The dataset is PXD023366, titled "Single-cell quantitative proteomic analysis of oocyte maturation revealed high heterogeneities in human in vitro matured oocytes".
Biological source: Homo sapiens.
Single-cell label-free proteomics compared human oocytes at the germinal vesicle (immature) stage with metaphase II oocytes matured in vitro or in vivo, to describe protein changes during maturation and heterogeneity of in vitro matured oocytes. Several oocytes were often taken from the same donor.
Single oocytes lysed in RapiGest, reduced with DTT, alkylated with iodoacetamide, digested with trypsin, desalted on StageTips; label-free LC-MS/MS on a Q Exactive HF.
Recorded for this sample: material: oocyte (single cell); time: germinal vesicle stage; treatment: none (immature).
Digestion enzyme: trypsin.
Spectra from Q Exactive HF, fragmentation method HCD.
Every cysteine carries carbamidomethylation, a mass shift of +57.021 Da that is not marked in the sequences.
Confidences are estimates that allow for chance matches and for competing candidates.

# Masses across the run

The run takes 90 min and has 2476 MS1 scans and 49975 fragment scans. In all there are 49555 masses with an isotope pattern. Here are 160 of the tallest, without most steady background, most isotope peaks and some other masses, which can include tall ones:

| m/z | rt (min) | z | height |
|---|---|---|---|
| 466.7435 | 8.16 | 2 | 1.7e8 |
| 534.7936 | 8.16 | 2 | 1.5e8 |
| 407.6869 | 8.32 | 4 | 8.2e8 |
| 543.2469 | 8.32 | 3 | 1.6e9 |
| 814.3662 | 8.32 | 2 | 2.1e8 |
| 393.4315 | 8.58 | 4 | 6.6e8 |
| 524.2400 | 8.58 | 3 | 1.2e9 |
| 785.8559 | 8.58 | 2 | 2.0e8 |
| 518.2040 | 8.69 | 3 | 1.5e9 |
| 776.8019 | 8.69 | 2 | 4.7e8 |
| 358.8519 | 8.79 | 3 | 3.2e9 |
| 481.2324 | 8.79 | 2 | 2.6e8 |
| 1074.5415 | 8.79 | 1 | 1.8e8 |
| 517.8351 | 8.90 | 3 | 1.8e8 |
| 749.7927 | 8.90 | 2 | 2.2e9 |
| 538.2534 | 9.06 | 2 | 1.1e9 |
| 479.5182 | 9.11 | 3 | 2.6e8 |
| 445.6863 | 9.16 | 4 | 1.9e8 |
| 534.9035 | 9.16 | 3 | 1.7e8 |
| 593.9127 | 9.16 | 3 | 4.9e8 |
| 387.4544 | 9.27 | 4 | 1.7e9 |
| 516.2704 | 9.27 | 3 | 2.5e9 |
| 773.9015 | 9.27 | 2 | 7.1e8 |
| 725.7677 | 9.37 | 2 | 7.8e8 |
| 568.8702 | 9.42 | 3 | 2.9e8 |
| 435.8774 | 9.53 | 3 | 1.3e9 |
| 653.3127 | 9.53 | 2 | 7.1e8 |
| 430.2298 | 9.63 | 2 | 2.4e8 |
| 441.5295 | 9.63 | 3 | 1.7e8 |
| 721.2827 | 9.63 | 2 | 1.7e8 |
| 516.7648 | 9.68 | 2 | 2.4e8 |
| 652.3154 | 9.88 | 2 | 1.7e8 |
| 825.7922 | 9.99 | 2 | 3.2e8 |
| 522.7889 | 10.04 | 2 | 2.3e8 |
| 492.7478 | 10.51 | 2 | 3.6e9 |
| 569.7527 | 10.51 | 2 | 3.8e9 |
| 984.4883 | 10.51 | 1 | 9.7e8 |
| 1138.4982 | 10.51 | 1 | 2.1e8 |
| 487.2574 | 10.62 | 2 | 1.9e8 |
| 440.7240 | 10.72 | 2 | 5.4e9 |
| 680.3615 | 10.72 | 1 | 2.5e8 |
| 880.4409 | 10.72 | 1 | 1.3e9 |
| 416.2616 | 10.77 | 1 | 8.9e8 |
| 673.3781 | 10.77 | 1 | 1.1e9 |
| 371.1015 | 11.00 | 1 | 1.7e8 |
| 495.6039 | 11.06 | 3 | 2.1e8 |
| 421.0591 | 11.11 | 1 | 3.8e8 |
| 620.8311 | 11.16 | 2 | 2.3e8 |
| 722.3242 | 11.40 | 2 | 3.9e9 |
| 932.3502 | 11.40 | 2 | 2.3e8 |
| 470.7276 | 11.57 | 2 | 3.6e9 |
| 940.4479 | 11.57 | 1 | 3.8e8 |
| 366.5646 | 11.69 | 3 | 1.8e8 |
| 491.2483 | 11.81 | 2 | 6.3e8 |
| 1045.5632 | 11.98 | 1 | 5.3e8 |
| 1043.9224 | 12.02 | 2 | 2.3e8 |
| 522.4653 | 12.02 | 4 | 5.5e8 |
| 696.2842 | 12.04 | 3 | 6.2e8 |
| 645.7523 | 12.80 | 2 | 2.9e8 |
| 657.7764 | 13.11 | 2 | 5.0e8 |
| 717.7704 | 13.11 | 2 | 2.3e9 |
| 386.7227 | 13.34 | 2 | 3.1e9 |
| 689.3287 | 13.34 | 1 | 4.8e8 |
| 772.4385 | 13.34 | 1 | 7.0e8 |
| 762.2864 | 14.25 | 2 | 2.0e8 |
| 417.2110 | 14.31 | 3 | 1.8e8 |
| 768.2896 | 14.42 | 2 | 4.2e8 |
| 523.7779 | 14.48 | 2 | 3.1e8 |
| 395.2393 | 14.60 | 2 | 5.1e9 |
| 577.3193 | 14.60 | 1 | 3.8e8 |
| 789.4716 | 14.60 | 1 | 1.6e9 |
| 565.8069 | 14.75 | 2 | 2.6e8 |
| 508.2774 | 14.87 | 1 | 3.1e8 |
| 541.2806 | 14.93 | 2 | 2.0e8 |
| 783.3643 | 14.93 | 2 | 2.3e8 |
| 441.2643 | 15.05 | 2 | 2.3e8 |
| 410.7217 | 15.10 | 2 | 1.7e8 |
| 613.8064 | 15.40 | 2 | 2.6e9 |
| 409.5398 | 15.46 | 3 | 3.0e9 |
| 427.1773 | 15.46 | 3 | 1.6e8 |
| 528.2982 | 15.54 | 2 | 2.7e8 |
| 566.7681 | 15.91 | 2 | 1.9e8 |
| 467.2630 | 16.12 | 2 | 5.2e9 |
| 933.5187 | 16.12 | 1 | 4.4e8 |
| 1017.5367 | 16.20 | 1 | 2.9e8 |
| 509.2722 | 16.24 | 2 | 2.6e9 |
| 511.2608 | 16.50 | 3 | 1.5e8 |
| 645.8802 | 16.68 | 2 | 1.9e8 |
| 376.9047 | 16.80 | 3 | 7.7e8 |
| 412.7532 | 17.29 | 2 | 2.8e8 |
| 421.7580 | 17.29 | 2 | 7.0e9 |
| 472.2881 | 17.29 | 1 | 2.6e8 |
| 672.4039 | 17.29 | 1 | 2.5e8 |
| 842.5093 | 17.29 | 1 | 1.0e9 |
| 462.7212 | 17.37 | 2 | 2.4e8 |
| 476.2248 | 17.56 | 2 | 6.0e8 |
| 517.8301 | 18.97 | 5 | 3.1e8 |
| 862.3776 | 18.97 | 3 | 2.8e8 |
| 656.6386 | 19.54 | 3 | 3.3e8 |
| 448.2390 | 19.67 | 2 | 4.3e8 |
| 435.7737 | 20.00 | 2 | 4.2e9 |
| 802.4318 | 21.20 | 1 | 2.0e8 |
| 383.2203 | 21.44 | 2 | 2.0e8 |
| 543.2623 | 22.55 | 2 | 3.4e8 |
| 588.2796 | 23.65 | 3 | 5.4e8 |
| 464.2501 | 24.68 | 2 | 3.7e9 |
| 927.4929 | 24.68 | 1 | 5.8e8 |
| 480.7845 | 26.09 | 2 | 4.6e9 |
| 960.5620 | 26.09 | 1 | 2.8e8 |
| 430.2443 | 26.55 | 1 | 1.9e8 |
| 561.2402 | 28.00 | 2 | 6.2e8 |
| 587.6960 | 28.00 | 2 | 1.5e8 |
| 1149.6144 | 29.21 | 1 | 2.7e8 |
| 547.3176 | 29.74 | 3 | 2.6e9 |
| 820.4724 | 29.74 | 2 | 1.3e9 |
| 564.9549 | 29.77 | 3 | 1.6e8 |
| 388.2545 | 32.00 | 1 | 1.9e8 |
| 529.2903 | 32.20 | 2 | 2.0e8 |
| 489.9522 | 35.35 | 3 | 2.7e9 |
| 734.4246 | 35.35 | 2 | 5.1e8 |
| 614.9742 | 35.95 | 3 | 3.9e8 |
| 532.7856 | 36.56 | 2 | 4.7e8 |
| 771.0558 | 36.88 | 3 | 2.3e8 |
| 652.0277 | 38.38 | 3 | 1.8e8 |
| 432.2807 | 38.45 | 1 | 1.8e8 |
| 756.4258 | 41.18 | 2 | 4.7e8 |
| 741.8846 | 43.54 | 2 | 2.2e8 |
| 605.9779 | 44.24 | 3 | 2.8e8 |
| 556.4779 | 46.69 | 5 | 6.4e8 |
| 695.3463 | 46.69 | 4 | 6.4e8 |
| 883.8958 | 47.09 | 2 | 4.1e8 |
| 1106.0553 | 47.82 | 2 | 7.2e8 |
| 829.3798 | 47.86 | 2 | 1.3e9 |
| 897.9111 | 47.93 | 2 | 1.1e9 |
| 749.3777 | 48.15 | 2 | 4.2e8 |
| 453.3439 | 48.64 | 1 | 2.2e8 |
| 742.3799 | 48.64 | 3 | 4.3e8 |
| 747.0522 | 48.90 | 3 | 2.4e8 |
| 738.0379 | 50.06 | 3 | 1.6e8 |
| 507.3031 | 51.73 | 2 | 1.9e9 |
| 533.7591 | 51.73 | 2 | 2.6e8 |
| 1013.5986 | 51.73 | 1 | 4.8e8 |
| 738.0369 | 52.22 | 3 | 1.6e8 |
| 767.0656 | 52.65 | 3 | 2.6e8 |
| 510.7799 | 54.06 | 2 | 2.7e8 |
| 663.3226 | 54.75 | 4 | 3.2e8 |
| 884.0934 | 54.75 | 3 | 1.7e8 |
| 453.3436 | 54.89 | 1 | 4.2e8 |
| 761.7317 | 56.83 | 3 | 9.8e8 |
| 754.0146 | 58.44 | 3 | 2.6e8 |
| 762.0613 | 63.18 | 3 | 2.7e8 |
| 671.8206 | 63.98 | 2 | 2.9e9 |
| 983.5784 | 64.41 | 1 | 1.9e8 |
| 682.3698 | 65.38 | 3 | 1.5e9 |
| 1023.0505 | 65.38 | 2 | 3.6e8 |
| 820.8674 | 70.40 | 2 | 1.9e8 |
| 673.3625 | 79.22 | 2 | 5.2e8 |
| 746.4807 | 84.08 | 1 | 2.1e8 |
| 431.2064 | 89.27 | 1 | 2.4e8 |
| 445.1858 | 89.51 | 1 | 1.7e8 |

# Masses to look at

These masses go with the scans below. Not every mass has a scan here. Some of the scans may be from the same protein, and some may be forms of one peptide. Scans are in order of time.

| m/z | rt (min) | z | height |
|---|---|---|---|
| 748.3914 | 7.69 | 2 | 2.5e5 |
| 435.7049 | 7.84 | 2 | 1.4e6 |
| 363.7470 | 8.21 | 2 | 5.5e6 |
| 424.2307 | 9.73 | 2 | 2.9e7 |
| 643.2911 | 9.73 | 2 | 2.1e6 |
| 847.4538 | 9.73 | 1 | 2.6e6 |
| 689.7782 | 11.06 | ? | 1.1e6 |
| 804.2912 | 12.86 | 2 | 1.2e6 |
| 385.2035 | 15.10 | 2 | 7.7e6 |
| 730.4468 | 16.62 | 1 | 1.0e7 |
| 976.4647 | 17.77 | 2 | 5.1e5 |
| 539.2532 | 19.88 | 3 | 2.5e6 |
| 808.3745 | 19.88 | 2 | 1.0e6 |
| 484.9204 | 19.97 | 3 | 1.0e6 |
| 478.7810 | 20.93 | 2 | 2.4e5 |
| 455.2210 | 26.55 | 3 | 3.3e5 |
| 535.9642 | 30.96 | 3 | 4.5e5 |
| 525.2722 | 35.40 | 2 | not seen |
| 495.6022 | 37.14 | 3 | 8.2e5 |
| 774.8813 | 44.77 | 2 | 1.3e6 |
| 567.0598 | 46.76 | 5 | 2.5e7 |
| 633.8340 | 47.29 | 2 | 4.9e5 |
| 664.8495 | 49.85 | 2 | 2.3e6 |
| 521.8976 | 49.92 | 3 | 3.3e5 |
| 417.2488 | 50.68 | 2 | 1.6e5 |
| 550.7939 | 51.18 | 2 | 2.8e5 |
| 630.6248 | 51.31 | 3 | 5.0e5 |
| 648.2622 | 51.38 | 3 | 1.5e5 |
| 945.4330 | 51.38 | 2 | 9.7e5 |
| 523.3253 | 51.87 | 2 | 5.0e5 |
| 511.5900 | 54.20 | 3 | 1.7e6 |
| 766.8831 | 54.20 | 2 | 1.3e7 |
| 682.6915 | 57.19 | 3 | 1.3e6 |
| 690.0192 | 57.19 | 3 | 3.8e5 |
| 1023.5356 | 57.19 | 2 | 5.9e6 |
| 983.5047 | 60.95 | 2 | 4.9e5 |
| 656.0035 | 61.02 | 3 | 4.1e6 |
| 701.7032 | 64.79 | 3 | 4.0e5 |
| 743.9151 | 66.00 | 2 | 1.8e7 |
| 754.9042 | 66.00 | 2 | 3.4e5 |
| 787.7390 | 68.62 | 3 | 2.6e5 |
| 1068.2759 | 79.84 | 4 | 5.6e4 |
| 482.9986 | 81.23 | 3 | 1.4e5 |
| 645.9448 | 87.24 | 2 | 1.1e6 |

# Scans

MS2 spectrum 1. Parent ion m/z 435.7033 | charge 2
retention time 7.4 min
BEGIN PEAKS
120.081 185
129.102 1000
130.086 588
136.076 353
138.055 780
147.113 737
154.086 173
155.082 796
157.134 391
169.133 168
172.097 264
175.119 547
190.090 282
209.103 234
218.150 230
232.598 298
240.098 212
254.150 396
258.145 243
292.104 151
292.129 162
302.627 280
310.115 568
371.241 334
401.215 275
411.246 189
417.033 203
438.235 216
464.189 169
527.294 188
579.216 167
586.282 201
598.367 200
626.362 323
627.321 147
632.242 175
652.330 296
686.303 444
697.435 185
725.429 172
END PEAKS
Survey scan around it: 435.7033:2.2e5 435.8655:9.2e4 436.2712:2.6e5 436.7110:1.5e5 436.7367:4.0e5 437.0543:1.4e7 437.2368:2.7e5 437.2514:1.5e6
Putative peptide: AM[+15.9949]DVYQK, highly likely
Protein: Stress-induced-phosphoprotein 1 (STIP1, P31948)
Ions assigned: 147.11 = y1; 438.24 = y3; 652.33 = y5; 129.10 = y1-H2O; 130.09 = y1-NH3; 258.15 = y2-NH3; 155.08 = b2-CH4SO; 136.08 = imm Y

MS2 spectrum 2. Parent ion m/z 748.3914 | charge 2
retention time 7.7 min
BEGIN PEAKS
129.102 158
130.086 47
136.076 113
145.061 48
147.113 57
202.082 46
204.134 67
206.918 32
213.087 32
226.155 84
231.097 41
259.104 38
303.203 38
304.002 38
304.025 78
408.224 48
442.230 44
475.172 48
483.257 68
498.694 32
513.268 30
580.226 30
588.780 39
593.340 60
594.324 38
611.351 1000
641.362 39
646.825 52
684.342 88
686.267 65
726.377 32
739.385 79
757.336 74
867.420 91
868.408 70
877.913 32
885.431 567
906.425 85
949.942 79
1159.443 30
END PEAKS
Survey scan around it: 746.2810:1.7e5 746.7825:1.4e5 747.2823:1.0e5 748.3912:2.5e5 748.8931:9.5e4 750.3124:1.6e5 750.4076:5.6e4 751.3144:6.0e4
Putative peptide: KPSEAKEDPPNVGK, almost certain
Protein: Histone H1.8 (H1-8, Q8IZA3)
Ions assigned: 147.11 = y1; 204.13 = y2; 303.20 = y3; 611.35 = y6; 726.38 = y7; 684.34 = y13^2+; 226.16 = b2; 442.23 = b4; 513.27 = b5; 641.36 = b6; 885.43 = b8; 646.83 = b12^2+; 129.10 = y1-H2O; 130.09 = y1-NH3; 594.32 = y6-NH3; 483.26 = y9-H2O^2+; 867.42 = b8-H2O; 868.41 = b8-NH3; 588.78 = b11-NH3^2+; 739.39 = precursor-H2O^2+; 213.09 = int DP; 408.22 = int PPNV

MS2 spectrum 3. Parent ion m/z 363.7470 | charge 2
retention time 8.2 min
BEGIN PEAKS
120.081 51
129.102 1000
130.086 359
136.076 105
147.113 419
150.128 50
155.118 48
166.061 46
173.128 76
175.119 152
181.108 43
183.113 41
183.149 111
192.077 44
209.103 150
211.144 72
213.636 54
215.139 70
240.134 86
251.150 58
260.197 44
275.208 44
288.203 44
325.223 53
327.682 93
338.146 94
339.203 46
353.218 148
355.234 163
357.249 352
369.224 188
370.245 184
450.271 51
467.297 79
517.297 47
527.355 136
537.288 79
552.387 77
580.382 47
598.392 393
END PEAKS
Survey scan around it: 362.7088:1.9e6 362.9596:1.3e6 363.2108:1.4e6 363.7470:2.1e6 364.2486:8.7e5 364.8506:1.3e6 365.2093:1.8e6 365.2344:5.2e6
Putative peptide: KAGLPIK, almost certain
Protein: Histone H1.8 (H1-8, Q8IZA3)
Ions assigned: 147.11 = y1; 260.20 = y2; 357.25 = y3; 527.36 = y5; 598.39 = y6; 370.25 = b4; 467.30 = b5; 580.38 = b6; 129.10 = y1-H2O; 130.09 = y1-NH3; 183.11 = b2-NH3; 240.13 = b3-NH3; 353.22 = b4-NH3; 450.27 = b5-NH3; 552.39 = a6; 355.23 = precursor-NH3^2+; 183.15 = int LP-CO; 211.14 = int LP; 339.20 = int AGLP

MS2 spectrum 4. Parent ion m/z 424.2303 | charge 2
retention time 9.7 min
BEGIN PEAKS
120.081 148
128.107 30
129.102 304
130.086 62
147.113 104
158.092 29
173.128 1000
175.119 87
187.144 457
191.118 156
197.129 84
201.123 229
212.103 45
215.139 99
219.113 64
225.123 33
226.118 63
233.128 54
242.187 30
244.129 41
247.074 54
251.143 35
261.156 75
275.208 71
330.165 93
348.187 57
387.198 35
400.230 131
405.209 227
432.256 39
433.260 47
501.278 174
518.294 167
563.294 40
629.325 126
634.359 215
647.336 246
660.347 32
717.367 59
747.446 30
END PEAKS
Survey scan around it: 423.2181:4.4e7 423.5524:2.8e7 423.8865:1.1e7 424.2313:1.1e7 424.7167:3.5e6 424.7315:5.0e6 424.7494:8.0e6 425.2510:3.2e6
Putative peptide: SLEIGSNK, almost certain
Protein: NACHT, LRR and PYD domains-containing protein 11 (NLRP11, P59045)
Ions assigned: 147.11 = y1; 261.16 = y2; 348.19 = y3; 405.21 = y4; 518.29 = y5; 647.34 = y6; 201.12 = b2; 330.17 = b3; 129.10 = y1-H2O; 130.09 = y1-NH3; 244.13 = y2-NH3; 387.20 = y4-H2O; 629.33 = y6-H2O; 173.13 = a2

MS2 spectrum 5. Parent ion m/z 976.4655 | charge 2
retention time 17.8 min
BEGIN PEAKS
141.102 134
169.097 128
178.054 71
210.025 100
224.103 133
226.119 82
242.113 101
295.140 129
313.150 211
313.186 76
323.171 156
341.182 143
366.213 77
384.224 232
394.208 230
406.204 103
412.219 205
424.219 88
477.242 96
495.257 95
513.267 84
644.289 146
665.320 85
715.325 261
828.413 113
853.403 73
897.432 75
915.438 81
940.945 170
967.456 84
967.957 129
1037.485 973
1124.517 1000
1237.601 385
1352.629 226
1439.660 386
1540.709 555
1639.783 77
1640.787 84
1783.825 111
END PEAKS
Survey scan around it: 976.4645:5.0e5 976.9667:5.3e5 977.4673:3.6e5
Putative peptide: APGSVTSDISPSSTSTAGSSR, almost certain
Protein: Histone H1.8 (H1-8, Q8IZA3)
Ions assigned: 406.20 = y4; 477.24 = y5; 665.32 = y7; 853.40 = y9; 1037.49 = y11; 1124.52 = y12; 1237.60 = y13; 1352.63 = y14; 1439.66 = y15; 1540.71 = y16; 1639.78 = y17; 1783.83 = y19; 940.95 = y20^2+; 169.10 = b2; 226.12 = b3; 313.15 = b4; 412.22 = b5; 513.27 = b6; 715.33 = b8; 828.41 = b9; 915.44 = b10; 295.14 = b4-H2O; 394.21 = b5-H2O; 495.26 = b6-H2O; 897.43 = b10-H2O; 141.10 = a2; 384.22 = a5; 967.46 = precursor-H2O^2+; 967.96 = precursor-NH3^2+; 224.10 = int PGS-H2O; 242.11 = int PGS; 341.18 = int PGSV; 1640.79 = y17 M+1

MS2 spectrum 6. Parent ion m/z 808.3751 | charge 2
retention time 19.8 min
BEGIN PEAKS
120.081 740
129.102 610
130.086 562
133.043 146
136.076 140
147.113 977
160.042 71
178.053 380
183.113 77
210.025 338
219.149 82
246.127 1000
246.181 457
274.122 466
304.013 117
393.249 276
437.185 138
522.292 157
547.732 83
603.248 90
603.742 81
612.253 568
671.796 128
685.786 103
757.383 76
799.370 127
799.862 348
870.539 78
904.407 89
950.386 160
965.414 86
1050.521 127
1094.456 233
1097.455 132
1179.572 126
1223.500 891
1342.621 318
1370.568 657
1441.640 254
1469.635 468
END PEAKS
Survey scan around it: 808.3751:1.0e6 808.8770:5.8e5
Putative peptide: CLYENREEEFVK, almost certain
Protein: NACHT, LRR and PYD domains-containing protein 11 (NLRP11, P59045)
Ions assigned: 147.11 = y1; 246.18 = y2; 393.25 = y3; 522.29 = y4; 1050.52 = y8; 1179.57 = y9; 1342.62 = y10; 274.12 = b2; 437.19 = b3; 965.41 = b7; 1094.46 = b8; 547.73 = b8^2+; 1223.50 = b9; 612.25 = b9^2+; 1370.57 = b10; 685.79 = b10^2+; 1469.64 = b11; 129.10 = y1-H2O; 130.09 = y1-NH3; 603.25 = b9-H2O^2+; 603.74 = b9-NH3^2+; 133.04 = a1; 246.13 = a2; 1441.64 = a11; 799.37 = precursor-H2O^2+; 799.86 = precursor-NH3^2+; 120.08 = imm F; 136.08 = imm Y

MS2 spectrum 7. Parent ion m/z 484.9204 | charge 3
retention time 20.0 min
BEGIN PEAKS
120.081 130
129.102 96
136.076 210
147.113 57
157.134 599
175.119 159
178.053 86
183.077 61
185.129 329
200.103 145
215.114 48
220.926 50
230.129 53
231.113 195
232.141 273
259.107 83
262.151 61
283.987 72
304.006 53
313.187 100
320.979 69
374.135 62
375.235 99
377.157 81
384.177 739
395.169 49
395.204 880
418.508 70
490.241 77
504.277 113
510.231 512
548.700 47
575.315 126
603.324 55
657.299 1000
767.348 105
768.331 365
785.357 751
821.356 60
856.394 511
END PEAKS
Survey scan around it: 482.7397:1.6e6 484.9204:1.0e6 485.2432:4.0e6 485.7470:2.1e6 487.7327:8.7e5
Putative peptide: EQHLLEQAELSR, highly likely
Protein: Centrosome-associated protein CEP250 (CEP250, Q9BV73)
Ions assigned: 175.12 = y1; 262.15 = y2; 375.24 = y3; 504.28 = y4; 575.32 = y5; 395.17 = b3; 377.16 = b3-H2O; 490.24 = b4-H2O; 603.32 = b5-H2O

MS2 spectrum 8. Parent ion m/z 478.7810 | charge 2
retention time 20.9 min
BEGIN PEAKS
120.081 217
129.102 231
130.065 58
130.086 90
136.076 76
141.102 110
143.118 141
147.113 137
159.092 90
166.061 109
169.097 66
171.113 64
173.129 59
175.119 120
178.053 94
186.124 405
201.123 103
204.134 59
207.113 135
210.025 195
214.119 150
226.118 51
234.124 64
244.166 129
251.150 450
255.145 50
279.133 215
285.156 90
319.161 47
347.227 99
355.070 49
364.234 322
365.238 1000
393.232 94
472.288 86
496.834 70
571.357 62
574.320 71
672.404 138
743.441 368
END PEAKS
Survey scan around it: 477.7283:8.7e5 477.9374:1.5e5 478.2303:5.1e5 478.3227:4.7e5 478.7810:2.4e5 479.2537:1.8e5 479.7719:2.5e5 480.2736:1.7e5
Putative peptide: VGGAFAPPLK, less likely or AAAAAAALQAK, less likely
Protein: Chromodomain-helicase-DNA-binding protein 9 (CHD9, Q3L8U1), if the peptide is right
Ions assigned under the best match: 147.11 = y1; 672.40 = y6; 743.44 = y7; 214.12 = b3; 285.16 = b4; 130.09 = y1-NH3; 129.10 = a2; 186.12 = a3; 120.08 = imm F

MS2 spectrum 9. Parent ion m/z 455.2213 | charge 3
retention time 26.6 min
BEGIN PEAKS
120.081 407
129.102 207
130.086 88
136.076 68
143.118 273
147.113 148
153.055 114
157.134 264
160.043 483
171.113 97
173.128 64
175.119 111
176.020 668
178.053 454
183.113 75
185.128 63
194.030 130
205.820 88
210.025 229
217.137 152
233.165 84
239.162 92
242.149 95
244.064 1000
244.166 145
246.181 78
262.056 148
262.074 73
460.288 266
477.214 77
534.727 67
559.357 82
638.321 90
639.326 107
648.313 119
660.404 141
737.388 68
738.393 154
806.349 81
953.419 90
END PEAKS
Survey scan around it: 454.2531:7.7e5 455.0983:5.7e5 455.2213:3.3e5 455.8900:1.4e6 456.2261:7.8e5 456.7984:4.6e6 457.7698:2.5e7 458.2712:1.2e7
Putative peptide: MLQWESHTFGK, about even or DLTSGLGENACVK, less likely
Protein: NACHT, LRR and PYD domains-containing protein 11 (NLRP11, P59045), if the peptide is right
Ions assigned under the best match: 147.11 = y1; 129.10 = y1-H2O; 130.09 = y1-NH3; 217.14 = a2; 120.08 = imm F

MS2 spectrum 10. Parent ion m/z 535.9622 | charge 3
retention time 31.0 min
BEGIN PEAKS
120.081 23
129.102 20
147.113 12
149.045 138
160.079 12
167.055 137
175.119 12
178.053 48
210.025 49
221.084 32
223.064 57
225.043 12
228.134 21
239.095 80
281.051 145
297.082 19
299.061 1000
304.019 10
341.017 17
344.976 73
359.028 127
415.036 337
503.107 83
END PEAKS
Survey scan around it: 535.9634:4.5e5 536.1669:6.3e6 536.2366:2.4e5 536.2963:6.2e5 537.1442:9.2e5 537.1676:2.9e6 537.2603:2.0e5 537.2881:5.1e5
Putative peptide: LNLLQNHLGNDGVAK, about even
Protein: NACHT, LRR and PYD domains-containing protein 11 (NLRP11, P59045), if the peptide is right
Ions assigned: 147.11 = y1; 228.13 = b2; 129.10 = y1-H2O

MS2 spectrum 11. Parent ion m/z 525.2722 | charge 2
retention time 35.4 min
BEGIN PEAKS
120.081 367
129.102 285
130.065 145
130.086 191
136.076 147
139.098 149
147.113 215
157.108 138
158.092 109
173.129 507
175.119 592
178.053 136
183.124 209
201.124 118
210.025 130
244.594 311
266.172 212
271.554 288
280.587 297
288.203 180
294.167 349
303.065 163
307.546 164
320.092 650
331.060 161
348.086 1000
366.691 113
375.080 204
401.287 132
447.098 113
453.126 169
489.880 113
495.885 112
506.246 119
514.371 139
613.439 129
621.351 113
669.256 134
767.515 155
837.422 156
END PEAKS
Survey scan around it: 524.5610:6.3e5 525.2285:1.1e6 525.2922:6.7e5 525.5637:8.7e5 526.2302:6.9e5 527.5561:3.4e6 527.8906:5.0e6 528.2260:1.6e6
Putative peptide: NPSEFWIR selected as M+1, more likely than not
Protein: Tudor domain-containing protein 6 (TDRD6, O60522), if the peptide is right
Ions assigned: 175.12 = y1; 288.20 = y2; 621.35 = y4; 837.42 = y6; 157.11 = y1-H2O; 158.09 = y1-NH3; 366.69 = y5-H2O^2+; 120.08 = imm F

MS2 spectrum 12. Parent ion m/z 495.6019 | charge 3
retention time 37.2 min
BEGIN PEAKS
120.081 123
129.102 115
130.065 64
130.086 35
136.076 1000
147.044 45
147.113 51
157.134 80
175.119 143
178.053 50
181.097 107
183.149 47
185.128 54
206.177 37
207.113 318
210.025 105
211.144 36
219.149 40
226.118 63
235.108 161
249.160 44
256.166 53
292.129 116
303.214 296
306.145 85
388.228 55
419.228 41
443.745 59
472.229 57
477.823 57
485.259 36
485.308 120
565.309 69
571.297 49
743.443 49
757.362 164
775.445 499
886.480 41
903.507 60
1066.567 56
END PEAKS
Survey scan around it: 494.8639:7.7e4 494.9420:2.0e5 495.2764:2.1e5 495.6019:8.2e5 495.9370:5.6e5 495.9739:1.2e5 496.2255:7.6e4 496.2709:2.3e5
Putative peptide: YAALYQPLFDKR, almost certain
Protein: Nucleosome assembly protein 1-like 4 (NAP1L4, Q99733)
Ions assigned: 175.12 = y1; 303.21 = y2; 565.31 = y4; 775.45 = y6; 388.23 = y6^2+; 903.51 = y7; 1066.57 = y8; 235.11 = b2; 306.15 = b3; 419.23 = b4; 886.48 = y7-NH3; 443.75 = y7-NH3^2+; 207.11 = a2; 157.13 = int AL-CO; 183.15 = int PL-CO; 185.13 = int AL; 211.14 = int PL; 226.12 = int QP; 256.17 = int AAL; 292.13 = int YQ; 120.08 = imm F; 136.08 = imm Y

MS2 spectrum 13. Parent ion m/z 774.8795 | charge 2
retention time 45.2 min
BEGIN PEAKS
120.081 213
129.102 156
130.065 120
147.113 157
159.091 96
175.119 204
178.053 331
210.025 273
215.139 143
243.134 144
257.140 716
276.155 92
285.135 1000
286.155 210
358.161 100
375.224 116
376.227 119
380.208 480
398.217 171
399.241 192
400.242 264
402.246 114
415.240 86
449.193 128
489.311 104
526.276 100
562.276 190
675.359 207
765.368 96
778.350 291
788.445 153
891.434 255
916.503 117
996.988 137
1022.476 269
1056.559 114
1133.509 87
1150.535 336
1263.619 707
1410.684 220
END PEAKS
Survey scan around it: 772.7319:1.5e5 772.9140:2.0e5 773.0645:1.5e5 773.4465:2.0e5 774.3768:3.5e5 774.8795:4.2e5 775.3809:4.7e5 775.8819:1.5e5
Putative peptide: IEDAGM[+15.9949]QLLCGGLR, almost certain
Protein: NACHT, LRR and PYD domains-containing protein 11 (NLRP11, P59045)
Ions assigned: 175.12 = y1; 402.25 = y4; 562.28 = y5; 675.36 = y6; 788.45 = y7; 916.50 = y8; 243.13 = b2; 358.16 = b3; 1056.56 = y10-CH4SO; 215.14 = a2
Probably mixed in: HFLQMLSLENCR, charge 2, m/z 774.38; its peaks: 285.14 = b2; 398.22 = b3; 449.19 = y3; 526.28 = b4; 778.35 = y6; 891.43 = y7; 1022.48 = y8; 1150.54 = y9; 1263.62 = y10; 1410.68 = y11

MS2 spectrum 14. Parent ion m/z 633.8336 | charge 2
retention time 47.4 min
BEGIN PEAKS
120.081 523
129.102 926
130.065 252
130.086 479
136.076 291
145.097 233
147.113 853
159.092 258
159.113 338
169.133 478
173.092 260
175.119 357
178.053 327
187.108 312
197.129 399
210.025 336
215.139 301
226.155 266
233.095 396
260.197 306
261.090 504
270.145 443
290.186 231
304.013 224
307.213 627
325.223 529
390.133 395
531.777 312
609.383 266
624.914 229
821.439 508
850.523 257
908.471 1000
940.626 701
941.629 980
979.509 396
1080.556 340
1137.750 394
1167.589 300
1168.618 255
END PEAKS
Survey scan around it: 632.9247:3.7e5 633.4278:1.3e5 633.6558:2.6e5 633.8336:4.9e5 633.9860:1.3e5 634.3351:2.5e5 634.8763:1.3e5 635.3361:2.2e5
Putative peptide: VSTASGFEDLLK, almost certain
Protein: NACHT, LRR and PYD domains-containing protein 11 (NLRP11, P59045)
Ions assigned: 147.11 = y1; 260.20 = y2; 821.44 = y7; 908.47 = y8; 979.51 = y9; 1080.56 = y10; 1167.59 = y11; 187.11 = b2; 129.10 = y1-H2O; 130.09 = y1-NH3; 531.78 = y10-H2O^2+; 270.15 = b3-H2O; 159.11 = a2; 120.08 = imm F

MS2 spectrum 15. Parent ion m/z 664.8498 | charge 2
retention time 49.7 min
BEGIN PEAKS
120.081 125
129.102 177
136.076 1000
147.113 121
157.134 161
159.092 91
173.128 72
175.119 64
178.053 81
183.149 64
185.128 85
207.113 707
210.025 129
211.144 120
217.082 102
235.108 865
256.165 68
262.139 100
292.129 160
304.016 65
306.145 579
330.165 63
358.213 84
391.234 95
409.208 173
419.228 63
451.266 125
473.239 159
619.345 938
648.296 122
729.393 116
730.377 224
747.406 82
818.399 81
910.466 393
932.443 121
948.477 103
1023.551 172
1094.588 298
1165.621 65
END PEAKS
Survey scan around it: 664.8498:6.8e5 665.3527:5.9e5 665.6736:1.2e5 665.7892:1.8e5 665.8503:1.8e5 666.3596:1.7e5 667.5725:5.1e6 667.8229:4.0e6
Against scan 12, this peptide measures about 156.10 Da lighter. Recurring here: that scan's b2, b3 and b4. Moved by the same mass: that scan's y2 to 147.11 (y1 here), y4 to 409.21 (y3 here), y6 to 619.35 (y5 here), y7 to 747.41 (y6 here), y8 to 910.47 (y7 here).
Putative peptide: YAALYQPLFDK, almost certain
Protein: Nucleosome assembly protein 1-like 4 (NAP1L4, Q99733)
Ions assigned: 147.11 = y1; 262.14 = y2; 409.21 = y3; 619.35 = y5; 747.41 = y6; 910.47 = y7; 1023.55 = y8; 1094.59 = y9; 1165.62 = y10; 235.11 = b2; 306.15 = b3; 419.23 = b4; 129.10 = y1-H2O; 729.39 = y6-H2O; 730.38 = y6-NH3; 207.11 = a2; 391.23 = a4; 157.13 = int AL-CO; 183.15 = int PL-CO; 185.13 = int AL; 211.14 = int PL; 256.17 = int AAL; 292.13 = int YQ; 358.21 = int PLF; 473.24 = int PLFD; 120.08 = imm F; 136.08 = imm Y

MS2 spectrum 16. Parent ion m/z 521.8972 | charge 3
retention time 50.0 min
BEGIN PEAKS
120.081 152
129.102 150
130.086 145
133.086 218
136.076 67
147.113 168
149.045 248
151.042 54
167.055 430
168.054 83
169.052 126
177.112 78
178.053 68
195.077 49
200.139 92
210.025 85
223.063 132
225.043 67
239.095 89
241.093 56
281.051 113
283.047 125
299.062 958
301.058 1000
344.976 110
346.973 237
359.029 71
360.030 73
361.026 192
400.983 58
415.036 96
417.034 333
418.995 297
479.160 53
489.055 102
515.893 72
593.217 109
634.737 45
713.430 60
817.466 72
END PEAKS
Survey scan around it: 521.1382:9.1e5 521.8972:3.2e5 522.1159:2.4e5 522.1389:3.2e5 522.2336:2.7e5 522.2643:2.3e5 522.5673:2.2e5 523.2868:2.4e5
Putative peptide: EEASDYLELDTIK and a calcium ion in place of two protons (+37.947 Da), position not fixed by the fragments, about even
Protein: Endoplasmin (HSP90B1, P14625), if the peptide is right
Ions assigned: 147.11 = y1; 129.10 = y1-H2O; 130.09 = y1-NH3; 515.89 = precursor-H2O^3+; 136.08 = imm Y

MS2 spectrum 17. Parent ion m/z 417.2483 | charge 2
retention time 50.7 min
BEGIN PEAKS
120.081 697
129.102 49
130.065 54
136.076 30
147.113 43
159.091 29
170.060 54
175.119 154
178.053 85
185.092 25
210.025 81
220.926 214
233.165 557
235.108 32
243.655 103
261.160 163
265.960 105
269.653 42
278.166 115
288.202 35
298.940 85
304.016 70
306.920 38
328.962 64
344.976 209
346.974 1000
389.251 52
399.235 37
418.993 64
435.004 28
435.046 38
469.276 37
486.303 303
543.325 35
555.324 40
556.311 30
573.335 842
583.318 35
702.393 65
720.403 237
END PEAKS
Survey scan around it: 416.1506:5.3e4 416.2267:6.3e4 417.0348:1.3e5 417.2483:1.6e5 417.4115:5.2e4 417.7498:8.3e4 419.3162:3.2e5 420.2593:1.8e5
Putative peptide: LFSPTLR, almost certain
Protein: NACHT, LRR and PYD domains-containing protein 11 (NLRP11, P59045)
Ions assigned: 175.12 = y1; 288.20 = y2; 389.25 = y3; 486.30 = y4; 243.66 = y4^2+; 573.34 = y5; 720.40 = y6; 261.16 = b2; 469.28 = y4-NH3; 555.32 = y5-H2O; 556.31 = y5-NH3; 278.17 = y5-H2O^2+; 702.39 = y6-H2O; 233.17 = a2; 185.09 = int SP; 235.11 = int FS; 120.08 = imm F

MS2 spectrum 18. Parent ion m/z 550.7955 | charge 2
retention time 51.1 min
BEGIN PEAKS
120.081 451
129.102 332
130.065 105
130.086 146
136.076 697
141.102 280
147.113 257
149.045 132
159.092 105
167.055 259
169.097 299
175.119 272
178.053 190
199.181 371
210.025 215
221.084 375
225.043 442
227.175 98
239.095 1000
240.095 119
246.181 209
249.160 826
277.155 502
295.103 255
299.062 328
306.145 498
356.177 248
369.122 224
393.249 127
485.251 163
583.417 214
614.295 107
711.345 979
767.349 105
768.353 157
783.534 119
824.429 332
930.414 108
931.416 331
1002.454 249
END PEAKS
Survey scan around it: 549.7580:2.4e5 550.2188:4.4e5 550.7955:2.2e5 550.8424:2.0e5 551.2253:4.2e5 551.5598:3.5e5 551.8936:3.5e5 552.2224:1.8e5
Putative peptide: YLLPEYFR, almost certain
Protein: Tudor domain-containing protein 6 (TDRD6, O60522)
Ions assigned: 175.12 = y1; 485.25 = y3; 614.30 = y4; 711.35 = y5; 356.18 = y5^2+; 824.43 = y6; 277.16 = b2; 249.16 = a2; 120.08 = imm F; 136.08 = imm Y

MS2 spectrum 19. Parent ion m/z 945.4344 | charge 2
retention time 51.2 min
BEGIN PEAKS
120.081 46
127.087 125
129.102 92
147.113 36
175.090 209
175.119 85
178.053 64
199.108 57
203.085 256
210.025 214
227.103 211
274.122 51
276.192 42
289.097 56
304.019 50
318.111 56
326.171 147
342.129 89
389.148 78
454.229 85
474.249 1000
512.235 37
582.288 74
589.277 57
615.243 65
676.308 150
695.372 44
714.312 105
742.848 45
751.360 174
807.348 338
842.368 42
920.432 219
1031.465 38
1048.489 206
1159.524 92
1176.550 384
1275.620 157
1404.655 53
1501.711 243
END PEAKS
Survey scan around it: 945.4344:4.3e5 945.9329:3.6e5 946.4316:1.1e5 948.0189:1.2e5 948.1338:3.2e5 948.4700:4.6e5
Putative peptide: AMADPEVQQIMSDPAMR, almost certain
Protein: Stress-induced-phosphoprotein 1 (STIP1, P31948)
Ions assigned: 175.12 = y1; 474.25 = y4; 589.28 = y5; 676.31 = y6; 807.35 = y7; 920.43 = y8; 1048.49 = y9; 1176.55 = y10; 1275.62 = y11; 1404.66 = y12; 1501.71 = y13; 751.36 = y13^2+; 203.09 = b2; 274.12 = b3; 389.15 = b4; 615.24 = b6; 714.31 = b7; 842.37 = b8; 1031.47 = y9-NH3; 1159.52 = y10-NH3; 742.85 = y13-NH3^2+; 175.09 = a2; 199.11 = int PE-CO; 227.10 = int PE; 318.11 = int MAD; 326.17 = int PEV; 342.13 = int DPE; 454.23 = int PEVQ; 582.29 = int PEVQQ; 695.37 = int PEVQQI

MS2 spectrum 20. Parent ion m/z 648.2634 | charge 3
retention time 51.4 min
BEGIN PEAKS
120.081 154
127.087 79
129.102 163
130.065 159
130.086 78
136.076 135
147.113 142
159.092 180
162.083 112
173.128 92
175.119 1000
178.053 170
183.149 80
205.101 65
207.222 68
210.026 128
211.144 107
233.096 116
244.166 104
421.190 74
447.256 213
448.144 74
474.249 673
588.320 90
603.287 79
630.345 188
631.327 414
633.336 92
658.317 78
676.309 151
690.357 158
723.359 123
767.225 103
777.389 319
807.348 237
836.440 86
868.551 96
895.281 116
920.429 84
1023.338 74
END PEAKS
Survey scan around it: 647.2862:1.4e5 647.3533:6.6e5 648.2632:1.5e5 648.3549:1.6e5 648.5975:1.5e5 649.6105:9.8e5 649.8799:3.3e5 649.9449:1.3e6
Putative peptide: AMADPEVQQIMSDPAMR with an iron(III) ion in place of three protons (+52.911 Da); the site is not settled, about even
Protein: Stress-induced-phosphoprotein 1 (STIP1, P31948), if the peptide is right
Ions assigned: 175.12 = y1; 474.25 = y4; 676.31 = y6; 807.35 = y7; 920.43 = y8; 767.23 = b7; 895.28 = b8; 1023.34 = b9

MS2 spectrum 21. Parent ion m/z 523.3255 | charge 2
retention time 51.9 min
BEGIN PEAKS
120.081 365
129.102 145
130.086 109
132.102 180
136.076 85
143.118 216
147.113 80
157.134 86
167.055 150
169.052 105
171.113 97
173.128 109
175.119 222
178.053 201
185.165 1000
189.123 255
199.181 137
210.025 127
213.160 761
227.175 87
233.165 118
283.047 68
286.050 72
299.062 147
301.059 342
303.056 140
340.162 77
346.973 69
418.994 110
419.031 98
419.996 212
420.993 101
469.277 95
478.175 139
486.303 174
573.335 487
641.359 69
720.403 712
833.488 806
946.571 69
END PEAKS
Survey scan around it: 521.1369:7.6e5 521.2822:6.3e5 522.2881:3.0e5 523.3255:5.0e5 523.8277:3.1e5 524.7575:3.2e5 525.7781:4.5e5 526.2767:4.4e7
Against scan 17, this peptide measures about 212.15 Da heavier. The peaks in common include that scan's y1, y4, y5 and y6.
Putative peptide: VLLFSPTLR, almost certain
Protein: NACHT, LRR and PYD domains-containing protein 11 (NLRP11, P59045)
Ions assigned: 175.12 = y1; 486.30 = y4; 573.34 = y5; 720.40 = y6; 833.49 = y7; 946.57 = y8; 213.16 = b2; 469.28 = y4-NH3; 185.17 = a2; 199.18 = int LL-CO; 227.18 = int LL; 120.08 = imm F

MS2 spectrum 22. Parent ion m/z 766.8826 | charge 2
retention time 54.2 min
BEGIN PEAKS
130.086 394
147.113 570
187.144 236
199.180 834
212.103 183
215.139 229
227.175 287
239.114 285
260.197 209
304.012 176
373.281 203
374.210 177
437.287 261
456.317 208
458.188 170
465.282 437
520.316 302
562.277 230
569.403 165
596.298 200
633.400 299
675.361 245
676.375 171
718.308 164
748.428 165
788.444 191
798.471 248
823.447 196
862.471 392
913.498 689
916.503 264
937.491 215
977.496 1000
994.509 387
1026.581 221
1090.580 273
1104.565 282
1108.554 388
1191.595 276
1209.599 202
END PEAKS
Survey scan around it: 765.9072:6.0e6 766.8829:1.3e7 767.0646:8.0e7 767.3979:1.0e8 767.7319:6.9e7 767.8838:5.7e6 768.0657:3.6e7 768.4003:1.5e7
Against scan 13, the neutral mass is about 15.99 Da lighter. Recurring here: scan 13's y5, y6, y7 and y8.
Putative peptide: IEDAGMQLLCGGLR, highly likely
Protein: NACHT, LRR and PYD domains-containing protein 11 (NLRP11, P59045)
Ions assigned: 562.28 = y5; 675.36 = y6; 788.44 = y7; 916.50 = y8; 1104.57 = y10; 215.14 = a2
Probably mixed in: IITHPNFNGNTLDNDIM[+15.9949]LIK, charge 3, m/z 767.06; its peaks: 147.11 = y1; 227.18 = b2; 260.20 = y2; 373.28 = y3; 465.28 = b4; 520.32 = y4; 633.40 = y5; 676.38 = b6; 748.43 = y6; 823.45 = b7; 862.47 = y7; 937.49 = b8; 977.50 = y8; 994.51 = b9; 1090.58 = y9; 1108.55 = b10; 1209.60 = b11

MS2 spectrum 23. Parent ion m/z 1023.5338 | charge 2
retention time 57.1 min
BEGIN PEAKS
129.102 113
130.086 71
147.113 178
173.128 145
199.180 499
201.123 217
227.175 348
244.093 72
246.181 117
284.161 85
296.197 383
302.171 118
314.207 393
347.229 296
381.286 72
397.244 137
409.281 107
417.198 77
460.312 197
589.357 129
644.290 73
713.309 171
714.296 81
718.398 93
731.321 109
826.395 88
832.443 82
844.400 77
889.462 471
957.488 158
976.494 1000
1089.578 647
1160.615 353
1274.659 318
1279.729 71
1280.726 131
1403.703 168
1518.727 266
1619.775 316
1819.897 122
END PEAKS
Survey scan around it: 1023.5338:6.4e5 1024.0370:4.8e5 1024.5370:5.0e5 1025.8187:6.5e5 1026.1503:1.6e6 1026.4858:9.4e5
Putative peptide: LISLTDENALSGNEELTVK, almost certain
Protein: Endoplasmin (HSP90B1, P14625)
Ions assigned: 147.11 = y1; 246.18 = y2; 347.23 = y3; 460.31 = y4; 589.36 = y5; 718.40 = y6; 832.44 = y7; 889.46 = y8; 976.49 = y9; 1089.58 = y10; 1160.62 = y11; 1274.66 = y12; 1403.70 = y13; 1518.73 = y14; 1619.78 = y15; 1819.90 = y17; 227.18 = b2; 314.21 = b3; 957.49 = b9; 129.10 = y1-H2O; 130.09 = y1-NH3; 296.20 = b3-H2O; 409.28 = b4-H2O; 199.18 = a2; 173.13 = int IS-CO; 201.12 = int IS; 244.09 = int EN; 284.16 = int SLT-H2O; 302.17 = int SLT; 417.20 = int SLTD

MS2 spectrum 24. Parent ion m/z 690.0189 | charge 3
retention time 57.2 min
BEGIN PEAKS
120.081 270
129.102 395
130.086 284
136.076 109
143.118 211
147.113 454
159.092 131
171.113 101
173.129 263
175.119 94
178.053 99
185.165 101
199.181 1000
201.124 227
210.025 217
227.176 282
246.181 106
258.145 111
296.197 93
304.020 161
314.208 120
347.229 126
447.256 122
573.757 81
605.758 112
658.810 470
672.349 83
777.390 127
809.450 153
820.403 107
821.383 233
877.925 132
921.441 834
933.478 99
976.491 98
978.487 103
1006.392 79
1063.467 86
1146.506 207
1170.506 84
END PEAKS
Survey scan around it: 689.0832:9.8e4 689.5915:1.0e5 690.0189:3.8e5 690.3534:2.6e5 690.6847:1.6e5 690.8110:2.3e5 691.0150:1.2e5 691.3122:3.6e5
Putative peptide: LISLTDENALSGNEELTVK with a sodium ion in place of a proton (+21.982 Da) (unlocalised), about even
Protein: Endoplasmin (HSP90B1, P14625), if the peptide is right
Ions assigned: 147.11 = y1; 246.18 = y2; 347.23 = y3; 821.38 = y15^2+; 877.93 = y16^2+; 921.44 = y17^2+; 227.18 = b2; 314.21 = b3; 129.10 = y1-H2O; 130.09 = y1-NH3; 296.20 = b3-H2O; 199.18 = a2; 173.13 = int IS-CO; 201.12 = int IS; 258.15 = int LSG

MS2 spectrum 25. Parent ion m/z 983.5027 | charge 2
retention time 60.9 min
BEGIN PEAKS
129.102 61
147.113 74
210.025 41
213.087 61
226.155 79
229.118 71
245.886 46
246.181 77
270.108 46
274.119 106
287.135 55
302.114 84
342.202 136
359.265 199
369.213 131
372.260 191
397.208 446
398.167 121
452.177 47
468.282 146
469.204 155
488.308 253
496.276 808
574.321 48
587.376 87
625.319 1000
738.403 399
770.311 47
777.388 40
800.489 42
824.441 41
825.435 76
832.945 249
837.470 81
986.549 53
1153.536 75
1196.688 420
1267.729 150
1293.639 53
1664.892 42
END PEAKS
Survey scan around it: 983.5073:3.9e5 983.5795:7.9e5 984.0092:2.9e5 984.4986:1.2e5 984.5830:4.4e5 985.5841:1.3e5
Putative peptide: DWPDGQAPIADILSDPKK, highly likely
Protein: NACHT, LRR and PYD domains-containing protein 11 (NLRP11, P59045)
Ions assigned: 147.11 = y1; 372.26 = y3; 574.32 = y5; 800.49 = y7; 986.55 = y9; 1196.69 = y11; 1267.73 = y12; 1664.89 = y16; 832.95 = y16^2+; 302.11 = b2; 770.31 = b7; 129.10 = y1-H2O; 824.44 = y16-NH3^2+; 274.12 = a2; 270.11 = int PDG; 342.20 = int DIL; 397.21 = int PIAD; 398.17 = int PDGQ; 469.20 = int PDGQA

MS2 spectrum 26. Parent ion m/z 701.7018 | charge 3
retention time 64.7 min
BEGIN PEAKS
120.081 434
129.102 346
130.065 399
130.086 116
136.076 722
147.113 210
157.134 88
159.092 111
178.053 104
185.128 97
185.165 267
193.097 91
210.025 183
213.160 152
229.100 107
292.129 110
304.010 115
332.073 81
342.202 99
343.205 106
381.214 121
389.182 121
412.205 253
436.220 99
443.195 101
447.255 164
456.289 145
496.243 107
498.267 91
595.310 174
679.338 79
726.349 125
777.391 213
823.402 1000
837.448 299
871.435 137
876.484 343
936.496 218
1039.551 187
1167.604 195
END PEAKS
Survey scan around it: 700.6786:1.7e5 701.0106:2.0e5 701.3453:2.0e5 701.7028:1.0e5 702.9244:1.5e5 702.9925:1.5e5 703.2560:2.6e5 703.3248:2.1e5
Putative peptide: KILETSFGYQLPMVDSFK, almost certain
Protein: NACHT, LRR and PYD domains-containing protein 11 (NLRP11, P59045)
Ions assigned: 147.11 = y1; 381.21 = y3; 496.24 = y4; 595.31 = y5; 726.35 = y6; 823.40 = y7; 412.21 = y7^2+; 936.50 = y8; 876.48 = b8; 1039.55 = b9; 1167.60 = b10; 129.10 = y1-H2O; 130.09 = y1-NH3; 229.10 = int PM; 292.13 = int YQ; 443.20 = int PMVD; 120.08 = imm F; 136.08 = imm Y

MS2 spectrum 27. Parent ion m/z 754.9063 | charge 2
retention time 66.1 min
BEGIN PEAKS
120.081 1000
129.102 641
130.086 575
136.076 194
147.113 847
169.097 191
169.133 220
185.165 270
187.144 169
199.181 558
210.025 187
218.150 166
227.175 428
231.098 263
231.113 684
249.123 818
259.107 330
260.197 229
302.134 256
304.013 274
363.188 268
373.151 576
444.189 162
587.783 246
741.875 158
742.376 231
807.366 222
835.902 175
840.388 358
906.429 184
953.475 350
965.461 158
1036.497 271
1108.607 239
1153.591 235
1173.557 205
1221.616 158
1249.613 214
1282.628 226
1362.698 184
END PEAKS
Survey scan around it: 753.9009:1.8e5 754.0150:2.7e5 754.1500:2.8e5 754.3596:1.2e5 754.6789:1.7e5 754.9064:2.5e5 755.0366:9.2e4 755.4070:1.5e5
Putative peptide: LLESLISPDCVLK with a sodium ion in place of a proton (+21.982 Da); the site is not settled, highly likely
Protein: NACHT, LRR and PYD domains-containing protein 11 (NLRP11, P59045)
Ions assigned: 147.11 = y1; 260.20 = y2; 840.39 = y7; 953.48 = y8; 1153.59 = y10; 1282.63 = y11; 227.18 = b2; 1249.61 = b11; 1362.70 = b12; 129.10 = y1-H2O; 130.09 = y1-NH3; 199.18 = a2; 1221.62 = a11

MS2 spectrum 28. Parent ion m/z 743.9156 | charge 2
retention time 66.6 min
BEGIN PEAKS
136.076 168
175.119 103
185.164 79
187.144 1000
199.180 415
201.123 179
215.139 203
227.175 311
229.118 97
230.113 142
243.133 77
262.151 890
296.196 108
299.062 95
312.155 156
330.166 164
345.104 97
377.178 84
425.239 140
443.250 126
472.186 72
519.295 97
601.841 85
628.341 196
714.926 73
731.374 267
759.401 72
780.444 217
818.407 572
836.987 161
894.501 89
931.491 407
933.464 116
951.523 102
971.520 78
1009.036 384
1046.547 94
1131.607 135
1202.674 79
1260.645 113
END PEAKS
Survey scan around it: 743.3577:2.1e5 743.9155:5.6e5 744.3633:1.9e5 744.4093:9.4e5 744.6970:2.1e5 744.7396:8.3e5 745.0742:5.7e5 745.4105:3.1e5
Relative to scan 27, the neutral mass is about 21.98 Da lighter. Recurring here: that scan's b2. Shifted by that mass: scan 27's y7 to 818.41, y8 to 931.49, y10 to 1131.61, y11 to 1260.65.
Putative peptide: LLESLISPDCVLK, almost certain
Protein: NACHT, LRR and PYD domains-containing protein 11 (NLRP11, P59045)
Ions assigned: 519.30 = y4; 731.37 = y6; 818.41 = y7; 931.49 = y8; 1131.61 = y10; 1260.65 = y11; 227.18 = b2; 443.25 = b4; 425.24 = b4-H2O; 199.18 = a2; 312.16 = int LES-H2O; 330.17 = int LES; 472.19 = int PDCV

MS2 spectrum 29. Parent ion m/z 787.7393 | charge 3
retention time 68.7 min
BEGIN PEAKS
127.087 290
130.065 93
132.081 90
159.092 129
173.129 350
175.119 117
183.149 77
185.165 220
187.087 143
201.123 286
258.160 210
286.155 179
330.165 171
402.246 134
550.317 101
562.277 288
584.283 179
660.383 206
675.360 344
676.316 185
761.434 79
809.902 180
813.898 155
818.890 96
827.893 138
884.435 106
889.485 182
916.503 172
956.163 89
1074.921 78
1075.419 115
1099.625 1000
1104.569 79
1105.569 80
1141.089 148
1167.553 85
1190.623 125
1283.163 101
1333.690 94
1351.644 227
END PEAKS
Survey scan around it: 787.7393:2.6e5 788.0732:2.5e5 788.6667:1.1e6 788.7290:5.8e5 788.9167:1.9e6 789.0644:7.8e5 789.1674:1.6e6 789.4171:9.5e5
Against scan 22, the neutral mass is about 828.45 Da heavier. The peaks in common include scan 22's y5, y6, y8 and y10.
Putative peptide: SLEIGSNKIEDAGMQLLCGGLR, highly likely
Protein: NACHT, LRR and PYD domains-containing protein 11 (NLRP11, P59045)
Ions assigned: 175.12 = y1; 402.25 = y4; 562.28 = y5; 675.36 = y6; 916.50 = y8; 1104.57 = y10; 201.12 = b2; 330.17 = b3; 173.13 = a2; 1105.57 = y10 M+1
Probably mixed in: VWSLTGQVAEDRFPESHLPIQTPGAFLR, charge 4, m/z 788.67; its peaks: 286.16 = b2; 660.38 = y6; 761.43 = y7; 889.49 = y8; 1099.63 = y10

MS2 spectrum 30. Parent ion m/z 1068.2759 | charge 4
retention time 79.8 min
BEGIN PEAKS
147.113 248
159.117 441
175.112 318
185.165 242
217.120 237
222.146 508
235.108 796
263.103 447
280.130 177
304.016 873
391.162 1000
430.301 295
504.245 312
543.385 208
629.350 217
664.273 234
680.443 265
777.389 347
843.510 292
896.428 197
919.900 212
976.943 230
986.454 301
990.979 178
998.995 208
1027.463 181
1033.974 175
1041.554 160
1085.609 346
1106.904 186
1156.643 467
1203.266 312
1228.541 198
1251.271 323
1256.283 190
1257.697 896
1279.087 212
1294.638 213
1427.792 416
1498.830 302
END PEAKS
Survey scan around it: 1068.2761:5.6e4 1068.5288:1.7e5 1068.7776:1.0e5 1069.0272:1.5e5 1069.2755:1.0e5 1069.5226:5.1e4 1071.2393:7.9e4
Putative peptide: DFQLCCQTPTDLHAHFLADALTSEAGLTANQYHLGLLK, highly likely
Protein: NACHT, LRR and PYD domains-containing protein 11 (NLRP11, P59045)
Ions assigned: 147.11 = y1; 430.30 = y4; 543.39 = y5; 680.44 = y6; 843.51 = y7; 1085.61 = y9; 1156.64 = y10; 1257.70 = y11; 629.35 = y11^2+; 1427.79 = y13; 1498.83 = y14; 1106.90 = y31^3+; 1256.28 = y34^3+; 263.10 = b2; 391.16 = b3; 504.25 = b4; 664.27 = b5; 1033.97 = b17-H2O^2+; 235.11 = a2

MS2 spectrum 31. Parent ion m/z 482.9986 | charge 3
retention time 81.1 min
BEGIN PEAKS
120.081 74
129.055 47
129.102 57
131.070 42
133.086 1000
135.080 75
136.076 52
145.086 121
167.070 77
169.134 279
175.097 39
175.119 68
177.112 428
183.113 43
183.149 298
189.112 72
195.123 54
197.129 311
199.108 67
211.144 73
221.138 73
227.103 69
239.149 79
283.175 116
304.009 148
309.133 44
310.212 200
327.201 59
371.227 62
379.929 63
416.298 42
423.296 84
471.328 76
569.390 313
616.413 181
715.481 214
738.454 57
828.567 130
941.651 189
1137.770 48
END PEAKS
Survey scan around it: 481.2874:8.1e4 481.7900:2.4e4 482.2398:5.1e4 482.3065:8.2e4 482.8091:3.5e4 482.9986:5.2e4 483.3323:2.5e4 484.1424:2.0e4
Putative peptide: VPIPVLLVSLLKR, almost certain
Protein: NACHT, LRR and PYD domains-containing protein 11 (NLRP11, P59045)
Ions assigned: 175.12 = y1; 416.30 = y3; 616.41 = y5; 715.48 = y6; 828.57 = y7; 941.65 = y8; 471.33 = y8^2+; 1137.77 = y10; 569.39 = y10^2+; 379.93 = y10^3+; 197.13 = b2; 310.21 = b3; 169.13 = a2; 423.30 = int IPVL

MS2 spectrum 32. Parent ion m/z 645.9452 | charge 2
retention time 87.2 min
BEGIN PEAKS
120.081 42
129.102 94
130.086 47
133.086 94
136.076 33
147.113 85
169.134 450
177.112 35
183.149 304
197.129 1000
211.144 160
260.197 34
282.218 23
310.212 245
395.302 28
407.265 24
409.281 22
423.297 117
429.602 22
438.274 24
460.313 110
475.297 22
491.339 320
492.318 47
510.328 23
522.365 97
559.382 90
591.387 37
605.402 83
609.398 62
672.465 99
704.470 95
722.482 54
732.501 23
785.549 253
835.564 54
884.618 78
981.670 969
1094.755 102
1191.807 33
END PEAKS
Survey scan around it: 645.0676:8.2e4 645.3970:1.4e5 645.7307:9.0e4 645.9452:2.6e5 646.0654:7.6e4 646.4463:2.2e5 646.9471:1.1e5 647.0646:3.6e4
Relative to scan 31, this peptide measures about 156.10 Da lighter. Shared peaks include scan 31's b2 and b3. Moved by the same mass: that scan's y3 to 260.20 (y2 here), y5 to 460.31 (y4 here), y6 to 559.38 (y5 here), y7 to 672.47 (y6 here), y8 to 785.55 (y7 here).
Putative peptide: VPIPVLLVSLLK, almost certain
Protein: NACHT, LRR and PYD domains-containing protein 11 (NLRP11, P59045)
Ions assigned: 147.11 = y1; 260.20 = y2; 460.31 = y4; 559.38 = y5; 672.47 = y6; 785.55 = y7; 884.62 = y8; 981.67 = y9; 491.34 = y9^2+; 1094.76 = y10; 1191.81 = y11; 197.13 = b2; 310.21 = b3; 407.27 = b4; 732.50 = b7; 129.10 = y1-H2O; 130.09 = y1-NH3; 169.13 = a2; 282.22 = a3; 183.15 = int PI-CO; 211.14 = int PI; 423.30 = int IPVL; 522.37 = int PVLLV; 609.40 = int PVLLVS

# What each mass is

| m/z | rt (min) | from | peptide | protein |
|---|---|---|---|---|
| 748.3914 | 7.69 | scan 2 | KPSEAKEDPPNVGK | H1-8 |
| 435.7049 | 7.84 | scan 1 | AM[+15.9949]DVYQK | STIP1 |
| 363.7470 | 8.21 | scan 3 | KAGLPIK | H1-8 |
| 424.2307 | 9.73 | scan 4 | SLEIGSNK | NLRP11 |
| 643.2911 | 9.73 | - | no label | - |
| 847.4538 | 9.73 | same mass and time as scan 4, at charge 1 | SLEIGSNK | NLRP11 |
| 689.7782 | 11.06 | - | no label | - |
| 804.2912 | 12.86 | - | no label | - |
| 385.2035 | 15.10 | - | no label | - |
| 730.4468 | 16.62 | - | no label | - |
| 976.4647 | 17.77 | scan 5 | APGSVTSDISPSSTSTAGSSR | H1-8 |
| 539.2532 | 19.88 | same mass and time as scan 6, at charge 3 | CLYENREEEFVK | NLRP11 |
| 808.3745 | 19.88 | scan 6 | CLYENREEEFVK | NLRP11 |
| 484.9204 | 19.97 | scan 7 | EQHLLEQAELSR | CEP250 |
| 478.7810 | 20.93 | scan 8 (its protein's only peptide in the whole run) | VGGAFAPPLK (only a guess) | CHD9, if the peptide is right (rests on one peptide) |
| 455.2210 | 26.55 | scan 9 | MLQWESHTFGK (only a guess) | NLRP11, if the peptide is right |
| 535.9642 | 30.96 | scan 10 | LNLLQNHLGNDGVAK (uncertain) | NLRP11, if the peptide is right |
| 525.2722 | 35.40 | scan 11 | NPSEFWIR selected as M+1 (uncertain) | TDRD6, if the peptide is right |
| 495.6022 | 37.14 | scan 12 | YAALYQPLFDKR | NAP1L4 |
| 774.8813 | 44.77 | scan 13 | IEDAGM[+15.9949]QLLCGGLR | NLRP11 |
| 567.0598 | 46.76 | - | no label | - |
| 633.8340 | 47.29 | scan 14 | VSTASGFEDLLK | NLRP11 |
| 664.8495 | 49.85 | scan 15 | YAALYQPLFDK | NAP1L4 |
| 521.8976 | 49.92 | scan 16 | EEASDYLELDTIK with a calcium ion in place of two protons (+37.947 Da); the site is not settled (only a guess) | HSP90B1, if the peptide is right |
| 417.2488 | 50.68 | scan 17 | LFSPTLR | NLRP11 |
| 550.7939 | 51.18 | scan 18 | YLLPEYFR | TDRD6 |
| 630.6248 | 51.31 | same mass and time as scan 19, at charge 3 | AMADPEVQQIMSDPAMR | STIP1 |
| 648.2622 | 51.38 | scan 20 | AMADPEVQQIMSDPAMR with an iron(III) ion in place of three protons (+52.911 Da) (unlocalised) (only a guess) | STIP1, if the peptide is right |
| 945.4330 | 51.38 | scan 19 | AMADPEVQQIMSDPAMR | STIP1 |
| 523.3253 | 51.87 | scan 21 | VLLFSPTLR | NLRP11 |
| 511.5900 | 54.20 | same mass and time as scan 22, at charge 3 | IEDAGMQLLCGGLR | NLRP11 |
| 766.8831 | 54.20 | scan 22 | IEDAGMQLLCGGLR | NLRP11 |
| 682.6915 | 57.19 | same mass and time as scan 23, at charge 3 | LISLTDENALSGNEELTVK | HSP90B1 |
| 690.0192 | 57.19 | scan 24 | LISLTDENALSGNEELTVK and a sodium ion in place of a proton (+21.982 Da), position not fixed by the fragments (only a guess) | HSP90B1, if the peptide is right |
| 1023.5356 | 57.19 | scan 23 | LISLTDENALSGNEELTVK | HSP90B1 |
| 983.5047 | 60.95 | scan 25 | DWPDGQAPIADILSDPKK | NLRP11 |
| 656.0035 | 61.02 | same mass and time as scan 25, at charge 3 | DWPDGQAPIADILSDPKK | NLRP11 |
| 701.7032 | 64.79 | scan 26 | KILETSFGYQLPMVDSFK | NLRP11 |
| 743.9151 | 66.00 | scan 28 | LLESLISPDCVLK | NLRP11 |
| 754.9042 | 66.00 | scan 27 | LLESLISPDCVLK + a sodium ion in place of a proton (+21.982 Da) (site open) | NLRP11 |
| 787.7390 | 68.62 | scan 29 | SLEIGSNKIEDAGMQLLCGGLR | NLRP11 |
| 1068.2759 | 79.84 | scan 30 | DFQLCCQTPTDLHAHFLADALTSEAGLTANQYHLGLLK | NLRP11 |
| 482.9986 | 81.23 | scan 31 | VPIPVLLVSLLKR | NLRP11 |
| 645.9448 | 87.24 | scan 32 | VPIPVLLVSLLK | NLRP11 |

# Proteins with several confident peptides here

- Scans 1 and 19: 2 peptides of Stress-induced-phosphoprotein 1 (STIP1, P31948). These scans cover residues 447-453 and 489-505 of its 543 residues. Scan 20 may belong here too.
- Scans 2, 3 and 5: 3 peptides of Histone H1.8 (H1-8, Q8IZA3). These scans cover residues 2-22, 159-172 and 327-333 of its 346 residues.
- Scans 4, 6, 13, 14, 17, 21, 22, 25, 26, 27, 28, 29, 30, 31 and 32: 13 peptides of NACHT, LRR and PYD domains-containing protein 11 (NLRP11, P59045). These scans cover residues 206-223, 253-265, 358-395, 505-522, 548-559, 672-683, 798-806, 864-885 and 937-949 of its 1033 residues. Scans 9 and 10 may belong here too.
- Scans 12 and 15: 2 peptides of Nucleosome assembly protein 1-like 4 (NAP1L4, Q99733). These scans cover residues 95-106 of its 375 residues.